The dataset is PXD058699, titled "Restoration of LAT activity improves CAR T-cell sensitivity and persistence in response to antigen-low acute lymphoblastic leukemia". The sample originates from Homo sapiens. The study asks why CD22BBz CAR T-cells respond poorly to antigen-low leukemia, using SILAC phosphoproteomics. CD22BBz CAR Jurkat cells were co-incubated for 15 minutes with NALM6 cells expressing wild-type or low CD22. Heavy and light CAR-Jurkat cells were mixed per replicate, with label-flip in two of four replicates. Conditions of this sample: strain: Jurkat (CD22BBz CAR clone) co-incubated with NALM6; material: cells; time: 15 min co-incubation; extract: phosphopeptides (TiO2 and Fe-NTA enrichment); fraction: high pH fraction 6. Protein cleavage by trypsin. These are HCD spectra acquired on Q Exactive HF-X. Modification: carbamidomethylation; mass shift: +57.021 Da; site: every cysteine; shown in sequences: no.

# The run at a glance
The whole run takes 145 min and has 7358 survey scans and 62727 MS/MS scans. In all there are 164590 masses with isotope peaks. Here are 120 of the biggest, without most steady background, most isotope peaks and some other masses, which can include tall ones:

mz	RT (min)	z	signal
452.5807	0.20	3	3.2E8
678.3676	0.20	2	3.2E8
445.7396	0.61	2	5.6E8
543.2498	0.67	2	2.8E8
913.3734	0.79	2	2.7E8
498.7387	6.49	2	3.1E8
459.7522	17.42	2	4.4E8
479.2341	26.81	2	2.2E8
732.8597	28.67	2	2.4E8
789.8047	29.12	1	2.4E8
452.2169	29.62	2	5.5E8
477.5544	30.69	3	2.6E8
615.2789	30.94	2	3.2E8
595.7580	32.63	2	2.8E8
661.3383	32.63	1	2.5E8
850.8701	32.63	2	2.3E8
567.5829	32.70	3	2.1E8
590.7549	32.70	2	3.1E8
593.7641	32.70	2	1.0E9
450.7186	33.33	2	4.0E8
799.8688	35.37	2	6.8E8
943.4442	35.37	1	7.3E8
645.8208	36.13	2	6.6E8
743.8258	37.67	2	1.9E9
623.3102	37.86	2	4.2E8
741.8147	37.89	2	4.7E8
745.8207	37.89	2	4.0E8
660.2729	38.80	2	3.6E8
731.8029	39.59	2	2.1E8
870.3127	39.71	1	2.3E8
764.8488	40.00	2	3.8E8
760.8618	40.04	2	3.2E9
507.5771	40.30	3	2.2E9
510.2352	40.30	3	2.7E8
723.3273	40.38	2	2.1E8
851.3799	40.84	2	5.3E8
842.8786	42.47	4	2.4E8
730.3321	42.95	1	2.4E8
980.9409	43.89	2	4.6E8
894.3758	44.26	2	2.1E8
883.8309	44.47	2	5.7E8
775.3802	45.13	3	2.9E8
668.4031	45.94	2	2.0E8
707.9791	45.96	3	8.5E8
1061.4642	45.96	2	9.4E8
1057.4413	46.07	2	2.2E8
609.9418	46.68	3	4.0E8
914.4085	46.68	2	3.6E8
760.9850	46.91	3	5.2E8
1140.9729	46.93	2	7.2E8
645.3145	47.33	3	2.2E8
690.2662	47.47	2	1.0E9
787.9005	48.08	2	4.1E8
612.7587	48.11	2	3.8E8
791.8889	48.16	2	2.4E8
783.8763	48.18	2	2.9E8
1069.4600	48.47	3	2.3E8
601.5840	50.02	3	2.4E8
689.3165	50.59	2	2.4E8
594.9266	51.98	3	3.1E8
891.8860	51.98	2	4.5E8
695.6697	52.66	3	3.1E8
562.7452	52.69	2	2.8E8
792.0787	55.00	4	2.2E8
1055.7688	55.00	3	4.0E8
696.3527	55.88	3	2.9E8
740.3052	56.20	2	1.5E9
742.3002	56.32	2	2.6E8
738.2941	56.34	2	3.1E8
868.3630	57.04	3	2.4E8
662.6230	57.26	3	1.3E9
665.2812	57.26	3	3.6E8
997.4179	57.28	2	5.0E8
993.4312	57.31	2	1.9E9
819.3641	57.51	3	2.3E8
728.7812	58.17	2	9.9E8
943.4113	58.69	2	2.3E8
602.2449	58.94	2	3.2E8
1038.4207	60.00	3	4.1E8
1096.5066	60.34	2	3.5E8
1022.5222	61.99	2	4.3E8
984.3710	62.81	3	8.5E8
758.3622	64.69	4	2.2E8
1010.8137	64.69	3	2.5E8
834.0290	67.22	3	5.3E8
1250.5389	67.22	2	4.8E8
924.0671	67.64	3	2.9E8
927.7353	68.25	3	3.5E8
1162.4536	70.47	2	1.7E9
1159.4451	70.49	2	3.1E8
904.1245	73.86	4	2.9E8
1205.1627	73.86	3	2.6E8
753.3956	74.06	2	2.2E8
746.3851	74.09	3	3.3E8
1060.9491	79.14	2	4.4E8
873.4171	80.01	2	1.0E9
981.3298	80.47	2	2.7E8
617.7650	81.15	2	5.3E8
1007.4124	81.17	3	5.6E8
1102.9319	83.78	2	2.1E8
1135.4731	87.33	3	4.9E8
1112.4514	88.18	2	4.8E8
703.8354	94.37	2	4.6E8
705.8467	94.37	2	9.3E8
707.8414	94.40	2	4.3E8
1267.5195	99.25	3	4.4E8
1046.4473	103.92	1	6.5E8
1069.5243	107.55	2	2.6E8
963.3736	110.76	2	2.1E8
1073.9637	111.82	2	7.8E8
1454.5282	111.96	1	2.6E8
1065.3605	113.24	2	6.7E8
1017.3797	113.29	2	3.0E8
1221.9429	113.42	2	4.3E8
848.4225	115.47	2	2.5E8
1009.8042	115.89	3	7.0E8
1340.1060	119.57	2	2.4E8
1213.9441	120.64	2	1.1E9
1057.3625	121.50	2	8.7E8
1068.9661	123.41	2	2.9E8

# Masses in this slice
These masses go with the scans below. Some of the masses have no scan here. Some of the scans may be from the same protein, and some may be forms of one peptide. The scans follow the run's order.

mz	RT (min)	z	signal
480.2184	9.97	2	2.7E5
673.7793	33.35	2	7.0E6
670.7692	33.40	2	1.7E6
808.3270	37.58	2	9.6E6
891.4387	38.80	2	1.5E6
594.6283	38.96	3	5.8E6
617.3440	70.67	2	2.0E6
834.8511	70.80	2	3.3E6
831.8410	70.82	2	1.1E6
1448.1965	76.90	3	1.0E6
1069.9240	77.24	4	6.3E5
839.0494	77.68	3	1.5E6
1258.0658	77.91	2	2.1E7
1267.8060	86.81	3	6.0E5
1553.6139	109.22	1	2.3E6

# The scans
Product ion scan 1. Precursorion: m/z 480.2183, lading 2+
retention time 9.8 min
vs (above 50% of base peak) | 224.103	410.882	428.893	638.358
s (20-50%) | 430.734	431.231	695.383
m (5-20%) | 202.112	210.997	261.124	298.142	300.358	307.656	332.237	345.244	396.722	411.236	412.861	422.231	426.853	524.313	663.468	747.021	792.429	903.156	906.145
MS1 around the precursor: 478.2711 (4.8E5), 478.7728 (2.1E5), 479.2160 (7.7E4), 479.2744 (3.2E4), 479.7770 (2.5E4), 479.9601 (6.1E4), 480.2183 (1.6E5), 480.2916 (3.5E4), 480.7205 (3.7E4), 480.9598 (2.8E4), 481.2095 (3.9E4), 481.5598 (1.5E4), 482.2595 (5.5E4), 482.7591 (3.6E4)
Matched peaks: [(224.103, "b3-H3PO4"), (396.722, "y7 2+"), (411.236, "y3"), (431.231, "p-H3PO4 2+"), (524.313, "y4"), (638.358, "y5"), (695.383, "y6"), (792.429, "y7")]
Proposed sequence: S[+79.9663]PGNLTER[+6.0201]
How sure: high, 99%

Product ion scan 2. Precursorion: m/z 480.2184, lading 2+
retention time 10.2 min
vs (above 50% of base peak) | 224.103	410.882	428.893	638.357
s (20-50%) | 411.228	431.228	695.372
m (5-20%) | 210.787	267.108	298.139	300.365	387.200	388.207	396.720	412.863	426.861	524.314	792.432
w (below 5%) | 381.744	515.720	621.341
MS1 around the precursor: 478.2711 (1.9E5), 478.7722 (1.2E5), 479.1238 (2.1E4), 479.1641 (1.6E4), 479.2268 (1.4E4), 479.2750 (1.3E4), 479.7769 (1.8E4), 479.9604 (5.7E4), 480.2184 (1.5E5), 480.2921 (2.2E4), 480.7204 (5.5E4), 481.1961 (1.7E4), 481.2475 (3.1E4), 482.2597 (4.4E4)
The same precursor as scan 1 and at about the same time. Shared peaks include scan 1's y3, y4, y5, y6, y7 and y7 2+.
Matched peaks: [(224.103, "b3-H3PO4"), (388.207, "y7-NH3 2+"), (396.720, "y7 2+"), (411.228, "y3"), (431.228, "p-H3PO4 2+"), (524.314, "y4"), (638.357, "y5"), (695.372, "y6"), (792.432, "y7")]
Proposed sequence: S[+79.9663]PGNLTER[+6.0201]
How sure: high, 99%

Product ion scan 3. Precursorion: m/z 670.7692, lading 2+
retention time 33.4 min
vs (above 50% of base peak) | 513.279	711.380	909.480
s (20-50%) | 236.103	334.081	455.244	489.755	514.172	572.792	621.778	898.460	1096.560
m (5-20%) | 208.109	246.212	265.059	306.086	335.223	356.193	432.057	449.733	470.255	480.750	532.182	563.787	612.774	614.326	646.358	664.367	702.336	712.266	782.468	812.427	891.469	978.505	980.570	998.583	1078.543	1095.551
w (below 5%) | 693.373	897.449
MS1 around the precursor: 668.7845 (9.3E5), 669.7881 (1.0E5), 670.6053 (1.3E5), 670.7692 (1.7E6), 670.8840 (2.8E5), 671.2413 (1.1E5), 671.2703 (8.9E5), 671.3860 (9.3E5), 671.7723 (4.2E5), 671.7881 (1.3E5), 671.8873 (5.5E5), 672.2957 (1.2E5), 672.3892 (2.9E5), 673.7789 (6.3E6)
Matched peaks: [(265.059, "b2"), (334.081, "b3-H3PO4"), (356.193, "y7 2+"), (432.057, "b3"), (455.244, "y9 2+"), (489.755, "y10-H3PO4 2+"), (513.279, "y5"), (532.182, "b5-H3PO4"), (614.326, "y6"), (621.778, "p-H3PO4 2+"), (693.373, "y7-H2O"), (711.380, "y7"), (812.427, "y8"), (891.469, "y9-H2O"), (909.480, "y9"), (978.505, "y10-H3PO4")]
Proposed sequence: S[+79.9663]PS[+79.9663]PTPTPGPSR
How sure: high, 99%

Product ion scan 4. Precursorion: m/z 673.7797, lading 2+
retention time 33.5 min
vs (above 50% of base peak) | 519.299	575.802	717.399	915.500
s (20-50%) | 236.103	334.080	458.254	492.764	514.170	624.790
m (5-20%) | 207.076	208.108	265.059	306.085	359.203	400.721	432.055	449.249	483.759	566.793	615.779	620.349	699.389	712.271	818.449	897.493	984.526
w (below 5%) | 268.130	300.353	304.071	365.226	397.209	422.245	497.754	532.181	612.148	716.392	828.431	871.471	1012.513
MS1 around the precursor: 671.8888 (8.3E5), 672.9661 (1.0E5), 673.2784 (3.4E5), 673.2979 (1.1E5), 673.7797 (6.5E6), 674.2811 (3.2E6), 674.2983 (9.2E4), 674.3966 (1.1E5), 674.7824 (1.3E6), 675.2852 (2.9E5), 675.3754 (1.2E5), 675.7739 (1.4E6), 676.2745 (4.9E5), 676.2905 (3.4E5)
Relative to scan 3, this peptide measures about 6.02 Da heavier. Recurring here: that scan's b2 and b3. Shifted by that mass, divided by the ion's charge: that scan's y5 to 519.299, y6 to 620.349, y7 to 717.399, y7 2+ to 359.203, y8 to 818.449.
Matched peaks: [(265.059, "b2"), (334.080, "b3-H3PO4"), (359.203, "y7 2+"), (365.226, "y3"), (397.209, "PTPT internal"), (400.721, "y8-H2O 2+"), (422.245, "y4"), (432.055, "b3"), (449.249, "y9-H2O 2+"), (458.254, "y9 2+"), (492.764, "y10-H3PO4 2+"), (519.299, "y5"), (532.181, "b5-H3PO4"), (612.148, "b5-H2O"), (620.349, "y6"), (624.790, "p-H3PO4 2+"), (699.389, "y7-H2O"), (717.399, "y7"), (818.449, "y8"), (897.493, "y9-H2O"), (915.500, "y9"), (984.526, "y10-H3PO4")]
Proposed sequence: S[+79.9663]PS[+79.9663]PTPTPGPSR[+6.0201]
How sure: high, 99%

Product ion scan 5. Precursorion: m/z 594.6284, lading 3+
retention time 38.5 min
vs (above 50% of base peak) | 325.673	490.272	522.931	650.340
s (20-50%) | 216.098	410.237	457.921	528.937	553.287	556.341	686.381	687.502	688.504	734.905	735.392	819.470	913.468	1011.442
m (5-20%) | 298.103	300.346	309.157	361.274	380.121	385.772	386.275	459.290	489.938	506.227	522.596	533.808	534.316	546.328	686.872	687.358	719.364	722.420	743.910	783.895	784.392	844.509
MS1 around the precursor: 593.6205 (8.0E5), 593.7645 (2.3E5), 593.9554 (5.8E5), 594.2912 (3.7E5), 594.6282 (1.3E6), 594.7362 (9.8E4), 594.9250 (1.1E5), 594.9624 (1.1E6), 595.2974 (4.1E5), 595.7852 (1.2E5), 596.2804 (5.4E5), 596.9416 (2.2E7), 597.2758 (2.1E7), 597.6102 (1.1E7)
Matched peaks: [(216.098, "b2"), (309.157, "NPP internal"), (325.673, "y6 2+"), (459.290, "PTQK[+4.0251] internal"), (506.227, "y9 2+"), (522.931, "y14 3+"), (553.287, "y5"), (556.341, "PPTQK[+4.0251] internal"), (650.340, "y6"), (686.381, "y13-H3PO4 2+"), (719.364, "y7-H3PO4"), (734.905, "y14-H3PO4 2+"), (783.895, "y14 2+"), (784.392, "y14 2+ M+1"), (913.468, "y9-H3PO4"), (1011.442, "y9")]
Proposed sequence: TNPPTQK[+4.0251]PPS[+79.9663]PPMSGR[+6.0201]
How sure: fairly high, 90%

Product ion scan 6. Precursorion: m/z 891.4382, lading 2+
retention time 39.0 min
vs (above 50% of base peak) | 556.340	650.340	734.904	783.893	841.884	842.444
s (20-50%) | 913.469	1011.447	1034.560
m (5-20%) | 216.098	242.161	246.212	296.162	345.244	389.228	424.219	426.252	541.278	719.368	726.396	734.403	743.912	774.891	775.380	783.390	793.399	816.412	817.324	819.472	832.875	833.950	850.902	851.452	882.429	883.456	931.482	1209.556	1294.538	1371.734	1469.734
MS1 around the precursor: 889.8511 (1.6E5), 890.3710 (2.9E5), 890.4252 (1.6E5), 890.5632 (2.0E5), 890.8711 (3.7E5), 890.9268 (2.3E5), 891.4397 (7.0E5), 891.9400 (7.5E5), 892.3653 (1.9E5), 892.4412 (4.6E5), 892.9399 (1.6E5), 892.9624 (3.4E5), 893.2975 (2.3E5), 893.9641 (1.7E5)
The same neutral mass as scan 5, at another charge. Recurring here: scan 5's b2, y6, y9 and y14 2+.
Matched peaks: [(216.098, "b2"), (296.162, "PPT internal"), (424.219, "PPTQ internal"), (556.340, "PPTQK[+4.0251] internal"), (650.340, "y6"), (719.368, "y7-H3PO4"), (734.904, "y14-H3PO4 2+"), (774.891, "y14-H2O 2+"), (775.380, "y14-NH3 2+"), (783.893, "y14 2+"), (816.412, "y8-H3PO4"), (842.444, "p-H3PO4 2+"), (851.452, "b8-NH3"), (882.429, "p-H2O 2+"), (913.469, "y9-H3PO4"), (1011.447, "y9"), (1034.560, "b10-H3PO4"), (1469.734, "y13")]
Proposed sequence: TNPPTQK[+4.0251]PPS[+79.9663]PPMSGR[+6.0201]
How sure: fairly high, 90%

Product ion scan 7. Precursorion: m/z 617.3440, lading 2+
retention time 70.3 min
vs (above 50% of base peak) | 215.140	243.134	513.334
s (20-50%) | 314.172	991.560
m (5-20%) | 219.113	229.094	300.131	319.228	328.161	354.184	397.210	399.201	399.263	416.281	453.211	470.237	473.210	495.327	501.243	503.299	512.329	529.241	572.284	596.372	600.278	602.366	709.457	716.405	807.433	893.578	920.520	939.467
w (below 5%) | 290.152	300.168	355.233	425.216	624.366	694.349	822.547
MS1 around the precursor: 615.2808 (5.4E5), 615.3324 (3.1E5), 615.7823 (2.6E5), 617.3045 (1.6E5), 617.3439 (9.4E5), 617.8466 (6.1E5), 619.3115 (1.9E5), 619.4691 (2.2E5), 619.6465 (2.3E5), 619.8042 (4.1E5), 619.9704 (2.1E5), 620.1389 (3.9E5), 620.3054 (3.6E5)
Matched peaks: [(215.140, "a2"), (243.134, "b2"), (314.172, "b3"), (319.228, "y3"), (355.233, "y7-H3PO4 2+"), (416.281, "y4"), (513.334, "y5"), (596.372, "y6-H3PO4"), (694.349, "y6"), (709.457, "y7-H3PO4"), (807.433, "y7"), (822.547, "y8-H3PO4"), (893.578, "y9-H3PO4"), (920.520, "y8"), (991.560, "y9")]
Proposed sequence: LEAIIT[+79.9663]PPPAK[+4.0251]
How sure: high, 99%

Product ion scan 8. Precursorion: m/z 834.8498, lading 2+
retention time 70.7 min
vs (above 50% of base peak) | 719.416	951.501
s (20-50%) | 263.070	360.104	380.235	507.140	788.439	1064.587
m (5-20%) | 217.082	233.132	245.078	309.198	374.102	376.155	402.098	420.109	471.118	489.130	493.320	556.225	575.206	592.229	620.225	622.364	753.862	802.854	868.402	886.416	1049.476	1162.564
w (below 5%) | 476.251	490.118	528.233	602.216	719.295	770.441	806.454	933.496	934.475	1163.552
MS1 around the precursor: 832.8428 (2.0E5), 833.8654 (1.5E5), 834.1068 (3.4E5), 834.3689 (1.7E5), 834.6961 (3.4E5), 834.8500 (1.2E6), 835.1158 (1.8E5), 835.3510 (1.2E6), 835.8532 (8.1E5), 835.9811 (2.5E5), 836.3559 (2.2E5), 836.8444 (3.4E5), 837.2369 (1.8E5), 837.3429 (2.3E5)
Matched peaks: [(217.082, "a2"), (245.078, "b2"), (263.070, "DM[+15.9949] internal"), (309.198, "y2"), (360.104, "b3"), (376.155, "DM[+15.9949]L internal"), (380.235, "y3"), (476.251, "y8-H3PO4 2+"), (489.130, "b4-H2O"), (493.320, "y4"), (507.140, "b4"), (556.225, "b5-CH4SO"), (592.229, "a5"), (602.216, "b5-H2O"), (620.225, "b5"), (622.364, "y5"), (719.295, "b6-CH4SO"), (719.416, "y6"), (788.439, "y7-H3PO4"), (802.854, "p-CH4SO 2+"), (868.402, "y7-H2O"), (886.416, "y7"), (951.501, "y8-H3PO4"), (1049.476, "y8"), (1064.587, "y9-H3PO4"), (1162.564, "y9")]
Proposed sequence: DEDM[+15.9949]LYS[+79.9663]PELAQR[+6.0201]
How sure: high, 99%

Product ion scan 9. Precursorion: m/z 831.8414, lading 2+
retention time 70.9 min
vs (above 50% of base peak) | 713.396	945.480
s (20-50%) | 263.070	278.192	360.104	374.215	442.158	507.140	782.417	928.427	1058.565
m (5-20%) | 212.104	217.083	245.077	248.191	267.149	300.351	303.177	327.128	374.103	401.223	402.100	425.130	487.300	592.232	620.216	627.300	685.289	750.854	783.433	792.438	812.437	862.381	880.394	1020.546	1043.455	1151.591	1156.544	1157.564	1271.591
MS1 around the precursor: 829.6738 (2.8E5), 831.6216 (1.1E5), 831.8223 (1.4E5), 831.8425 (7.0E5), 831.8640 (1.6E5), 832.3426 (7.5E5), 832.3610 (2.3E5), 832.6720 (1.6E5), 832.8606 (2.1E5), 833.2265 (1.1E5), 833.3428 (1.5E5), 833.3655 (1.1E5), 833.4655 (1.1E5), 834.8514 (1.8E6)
Compared with scan 8, this peptide measures about 6.02 Da lighter. Recurring here: that scan's b2, b3 and b4. Shifted by that mass: that scan's y2 to 303.177, y3 to 374.215, y4 to 487.300, y6 to 713.396, y7 to 880.394.
Matched peaks: [(217.083, "a2"), (245.077, "b2"), (263.070, "DM[+15.9949] internal"), (303.177, "y2"), (360.104, "b3"), (374.215, "y3"), (487.300, "y4"), (507.140, "b4"), (713.396, "y6"), (782.417, "y7-H3PO4"), (862.381, "y7-H2O"), (880.394, "y7"), (945.480, "y8-H3PO4"), (1043.455, "y8"), (1058.565, "y9-H3PO4"), (1156.544, "y9")]
Proposed sequence: DEDM[+15.9949]LYS[+79.9663]PELAQR
How sure: high, 99%

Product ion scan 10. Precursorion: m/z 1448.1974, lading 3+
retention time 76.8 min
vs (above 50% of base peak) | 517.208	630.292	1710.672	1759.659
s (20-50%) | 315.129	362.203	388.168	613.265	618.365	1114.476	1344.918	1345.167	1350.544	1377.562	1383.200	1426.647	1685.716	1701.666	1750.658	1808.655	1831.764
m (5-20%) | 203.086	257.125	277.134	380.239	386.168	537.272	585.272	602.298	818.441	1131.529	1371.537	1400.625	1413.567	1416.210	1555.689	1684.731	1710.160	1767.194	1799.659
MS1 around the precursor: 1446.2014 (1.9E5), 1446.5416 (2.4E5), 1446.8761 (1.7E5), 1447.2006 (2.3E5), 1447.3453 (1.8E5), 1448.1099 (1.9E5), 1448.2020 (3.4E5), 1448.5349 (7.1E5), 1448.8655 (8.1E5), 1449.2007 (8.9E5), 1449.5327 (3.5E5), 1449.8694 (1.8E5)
Matched peaks: [(203.086, "b2"), (257.125, "AGQ internal"), (315.129, "GQE internal"), (362.203, "y3"), (386.168, "AGQE internal"), (388.168, "b4"), (517.208, "b5"), (602.298, "a6"), (613.265, "b6-NH3"), (618.365, "y5"), (630.292, "b6"), (818.441, "y7"), (1114.476, "y9"), (1131.529, "y10-H3PO4"), (1413.567, "y12-H3PO4"), (1426.647, "b13"), (1555.689, "b14"), (1684.731, "b15"), (1759.659, "y29-H3PO4 2+")]
Proposed sequence: MAGQEIPEEGREVEEFS[+79.9663]EDDDEDDS[+79.9663]DDS[+79.9663]EAEKQSQK
How sure: medium, 75%

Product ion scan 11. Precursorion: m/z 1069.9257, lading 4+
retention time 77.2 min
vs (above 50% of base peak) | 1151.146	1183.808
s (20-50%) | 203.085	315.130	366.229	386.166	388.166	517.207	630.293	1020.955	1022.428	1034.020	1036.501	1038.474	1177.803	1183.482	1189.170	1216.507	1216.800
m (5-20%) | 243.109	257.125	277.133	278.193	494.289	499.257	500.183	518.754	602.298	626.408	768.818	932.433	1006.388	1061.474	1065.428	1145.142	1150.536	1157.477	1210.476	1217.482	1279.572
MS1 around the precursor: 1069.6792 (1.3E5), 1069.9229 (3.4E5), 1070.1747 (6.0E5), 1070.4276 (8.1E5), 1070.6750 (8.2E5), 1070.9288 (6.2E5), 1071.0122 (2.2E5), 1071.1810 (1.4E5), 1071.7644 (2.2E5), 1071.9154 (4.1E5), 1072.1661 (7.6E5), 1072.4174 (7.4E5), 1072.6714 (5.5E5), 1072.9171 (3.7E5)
Matched peaks: [(203.085, "b2"), (257.125, "AGQ internal"), (315.130, "GQE internal"), (366.229, "y3"), (386.166, "AGQE internal"), (388.166, "b4"), (494.289, "y4"), (500.183, "b5-NH3"), (517.207, "b5"), (602.298, "a6"), (626.408, "y5"), (630.293, "b6"), (768.818, "y13-H3PO4 2+"), (1065.428, "p-H2O 4+")]
Proposed sequence: MAGQEIPEEGR[+6.0201]EVEEFSEDDDEDDS[+79.9663]DDS[+79.9663]EAEK[+4.0251]QSQK[+4.0251]
How sure: low, 45%
Other candidates: MAGQEIPEEGR[+6.0201]EVEEFS[+79.9663]EDDDEDDSDDS[+79.9663]EAEK[+4.0251]QSQK[+4.0251] - very low, 10%; MAGQEIPEEGR[+6.0201]EVEEFS[+79.9663]EDDDEDDS[+79.9663]DDSEAEK[+4.0251]QSQK[+4.0251] - very low, 5%
Localization is not certain.

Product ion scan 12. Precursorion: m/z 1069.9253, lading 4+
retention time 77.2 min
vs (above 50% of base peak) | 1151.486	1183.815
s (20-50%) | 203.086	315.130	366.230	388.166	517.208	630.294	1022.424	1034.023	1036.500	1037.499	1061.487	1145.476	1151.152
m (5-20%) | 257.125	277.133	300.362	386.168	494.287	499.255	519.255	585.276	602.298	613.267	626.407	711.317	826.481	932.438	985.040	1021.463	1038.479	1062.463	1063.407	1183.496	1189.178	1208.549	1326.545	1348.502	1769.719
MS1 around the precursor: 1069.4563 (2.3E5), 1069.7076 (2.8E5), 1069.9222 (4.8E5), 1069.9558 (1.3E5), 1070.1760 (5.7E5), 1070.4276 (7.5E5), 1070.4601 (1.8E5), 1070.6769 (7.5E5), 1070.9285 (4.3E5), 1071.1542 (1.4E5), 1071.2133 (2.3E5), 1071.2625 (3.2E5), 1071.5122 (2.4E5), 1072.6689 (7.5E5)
Matched peaks: [(203.086, "b2"), (257.125, "AGQ internal"), (315.130, "GQE internal"), (366.230, "y3"), (386.168, "AGQE internal"), (388.166, "b4"), (494.287, "y4"), (517.208, "b5"), (602.298, "a6"), (613.267, "b6-NH3"), (626.407, "y5"), (630.294, "b6"), (826.481, "y7"), (1063.407, "y18-H3PO4 2+")]
Proposed sequence: MAGQEIPEEGR[+6.0201]EVEEFSEDDDEDDS[+79.9663]DDS[+79.9663]EAEK[+4.0251]QSQK[+4.0251]
How sure: low, 50%
Other candidates: MAGQEIPEEGR[+6.0201]EVEEFS[+79.9663]EDDDEDDS[+79.9663]DDSEAEK[+4.0251]QSQK[+4.0251] - very low, 20%; MAGQEIPEEGR[+6.0201]EVEEFS[+79.9663]EDDDEDDSDDS[+79.9663]EAEK[+4.0251]QSQK[+4.0251] - very low, 15%
Localization is not certain.

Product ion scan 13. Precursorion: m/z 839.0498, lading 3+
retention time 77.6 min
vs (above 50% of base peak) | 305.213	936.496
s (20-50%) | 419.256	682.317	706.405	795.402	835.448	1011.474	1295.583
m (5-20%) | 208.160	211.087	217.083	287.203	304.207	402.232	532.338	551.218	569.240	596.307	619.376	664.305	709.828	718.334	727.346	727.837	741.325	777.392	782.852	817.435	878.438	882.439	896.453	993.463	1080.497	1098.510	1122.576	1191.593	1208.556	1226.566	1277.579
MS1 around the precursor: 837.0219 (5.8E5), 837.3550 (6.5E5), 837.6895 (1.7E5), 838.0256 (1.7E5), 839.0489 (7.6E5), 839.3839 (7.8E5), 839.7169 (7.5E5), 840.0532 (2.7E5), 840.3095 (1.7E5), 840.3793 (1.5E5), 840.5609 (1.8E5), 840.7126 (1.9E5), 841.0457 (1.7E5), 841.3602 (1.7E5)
Matched peaks: [(208.160, "y2"), (217.083, "b2"), (287.203, "y3-H2O"), (305.213, "y3"), (402.232, "y4-NH3"), (419.256, "y4"), (532.338, "y5"), (551.218, "b5-H2O"), (596.307, "y11-H3PO4 2+"), (619.376, "y6"), (664.305, "b6-H2O"), (682.317, "b6"), (706.405, "y7"), (777.392, "b7-H2O"), (795.402, "b7"), (817.435, "y8-H2O"), (835.448, "y8"), (878.438, "b8-H2O"), (896.453, "b8"), (936.496, "y9"), (993.463, "b9-H2O"), (1011.474, "b9"), (1080.497, "b10-H2O"), (1098.510, "b10"), (1122.576, "y10"), (1191.593, "y11-H3PO4"), (1208.556, "b11-H2O"), (1226.566, "b11"), (1295.583, "b12-H3PO4")]
Proposed sequence: ESQSHLLTDSQS[+79.9663]WTESSINPGK[+4.0251]
How sure: high, 98%

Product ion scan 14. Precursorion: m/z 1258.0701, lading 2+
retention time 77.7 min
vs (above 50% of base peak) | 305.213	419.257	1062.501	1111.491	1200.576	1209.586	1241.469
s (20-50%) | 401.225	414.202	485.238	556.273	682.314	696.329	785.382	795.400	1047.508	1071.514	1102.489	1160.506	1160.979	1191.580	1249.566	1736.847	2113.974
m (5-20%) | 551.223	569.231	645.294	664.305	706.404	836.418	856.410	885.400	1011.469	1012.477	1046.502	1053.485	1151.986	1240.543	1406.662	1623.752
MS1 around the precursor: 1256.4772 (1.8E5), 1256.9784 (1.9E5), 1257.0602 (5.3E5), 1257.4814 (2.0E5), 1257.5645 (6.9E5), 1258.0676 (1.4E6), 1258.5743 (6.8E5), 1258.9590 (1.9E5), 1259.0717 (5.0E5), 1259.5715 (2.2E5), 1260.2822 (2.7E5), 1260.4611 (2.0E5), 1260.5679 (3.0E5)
Matched peaks: [(305.213, "y3"), (419.257, "y4"), (551.223, "b5-H2O"), (569.231, "b5"), (645.294, "y11 2+"), (664.305, "b6-H2O"), (682.314, "b6"), (706.404, "y7"), (795.400, "b7"), (1011.469, "b9"), (1012.477, "b9 M+1"), (1191.580, "y11-H3PO4"), (1249.566, "p-NH3 2+")]
Proposed sequence: ESQSHLLTDSQSWT[+79.9663]ESSINPGK[+4.0251]
How sure: very low, 30%
Other candidates: ESQSHLLTDS[+79.9663]QSWTESSINPGK[+4.0251] - very low, 30%; ESQSHLLTDSQS[+79.9663]WTESSINPGK[+4.0251] - very low, 25%
Localization is not certain.

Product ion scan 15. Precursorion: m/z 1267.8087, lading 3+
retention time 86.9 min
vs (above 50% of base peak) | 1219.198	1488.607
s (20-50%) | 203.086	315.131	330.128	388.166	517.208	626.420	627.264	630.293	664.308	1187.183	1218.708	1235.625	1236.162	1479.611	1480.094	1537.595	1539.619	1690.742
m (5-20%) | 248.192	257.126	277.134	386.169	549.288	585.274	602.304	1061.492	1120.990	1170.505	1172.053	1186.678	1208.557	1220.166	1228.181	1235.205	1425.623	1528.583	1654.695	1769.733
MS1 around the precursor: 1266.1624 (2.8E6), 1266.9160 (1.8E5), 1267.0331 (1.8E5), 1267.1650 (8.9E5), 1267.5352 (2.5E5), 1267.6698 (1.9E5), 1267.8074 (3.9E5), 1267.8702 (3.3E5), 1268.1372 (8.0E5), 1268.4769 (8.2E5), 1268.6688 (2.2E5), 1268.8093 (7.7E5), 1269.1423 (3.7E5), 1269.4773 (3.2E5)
Matched peaks: [(203.086, "b2"), (257.126, "AGQ internal"), (315.131, "y5-H2O 2+"), (330.128, "EAE internal"), (386.169, "AGQE internal"), (388.166, "b4"), (517.208, "b5"), (549.288, "y5-H3PO4"), (630.293, "b6"), (664.308, "y6-H3PO4")]
Proposed sequence: MAGQEIPEEGR[+6.0201]EVEEFS[+79.9663]EDDDEDDSDDS[+79.9663]EAEK[+4.0251]
How sure: very low, 35%
Other candidates: MAGQEIPEEGR[+6.0201]EVEEFSEDDDEDDS[+79.9663]DDS[+79.9663]EAEK[+4.0251] - very low, 20%
Localization is not certain.

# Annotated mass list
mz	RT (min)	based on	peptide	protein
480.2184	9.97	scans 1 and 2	S[+79.9663]PGNLTER[+6.0201]	SHARPIN
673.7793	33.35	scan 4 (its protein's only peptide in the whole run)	S[+79.9663]PS[+79.9663]PTPTPGPSR[+6.0201]	CENPA (rests on one peptide)
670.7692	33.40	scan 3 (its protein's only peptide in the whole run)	S[+79.9663]PS[+79.9663]PTPTPGPSR	CENPA (rests on one peptide)
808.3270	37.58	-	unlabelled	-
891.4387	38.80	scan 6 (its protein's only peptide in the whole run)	TNPPTQK[+4.0251]PPS[+79.9663]PPMSGR[+6.0201]	ABI1 (rests on one peptide)
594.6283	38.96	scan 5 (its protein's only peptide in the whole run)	TNPPTQK[+4.0251]PPS[+79.9663]PPMSGR[+6.0201]	ABI1 (rests on one peptide)
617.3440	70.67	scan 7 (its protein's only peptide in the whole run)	LEAIIT[+79.9663]PPPAK[+4.0251]	MACROH2A1 (rests on one peptide)
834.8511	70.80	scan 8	DEDM[+15.9949]LYS[+79.9663]PELAQR[+6.0201]	WBP11
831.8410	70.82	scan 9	DEDM[+15.9949]LYS[+79.9663]PELAQR	WBP11
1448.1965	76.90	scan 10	MAGQEIPEEGREVEEFS[+79.9663]EDDDEDDS[+79.9663]DDS[+79.9663]EAEKQSQK (uncertain)	WBP11, if the peptide is right
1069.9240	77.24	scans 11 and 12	MAGQEIPEEGR[+6.0201]EVEEFSEDDDEDDS[+79.9663]DDS[+79.9663]EAEK[+4.0251]QSQK[+4.0251] (site uncertain)	WBP11
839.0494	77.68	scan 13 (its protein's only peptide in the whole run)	ESQSHLLTDSQS[+79.9663]WTESSINPGK[+4.0251]	ZDHHC2 (rests on one peptide)
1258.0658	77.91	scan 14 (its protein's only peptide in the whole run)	ESQSHLLTDSQSWT[+79.9663]ESSINPGK[+4.0251] (site uncertain)	ZDHHC2 (rests on one peptide)
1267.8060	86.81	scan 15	MAGQEIPEEGR[+6.0201]EVEEFS[+79.9663]EDDDEDDSDDS[+79.9663]EAEK[+4.0251] (only a guess)	WBP11, if the peptide is right
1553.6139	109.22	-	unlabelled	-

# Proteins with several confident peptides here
- Scans 8, 9 and 12: 2 peptides of WW domain-binding protein 11 (WBP11, Q9Y2W2). These scans cover residues 231-243 and 337-372 of its 641 residues. Scans 10, 11 and 15 may belong here too.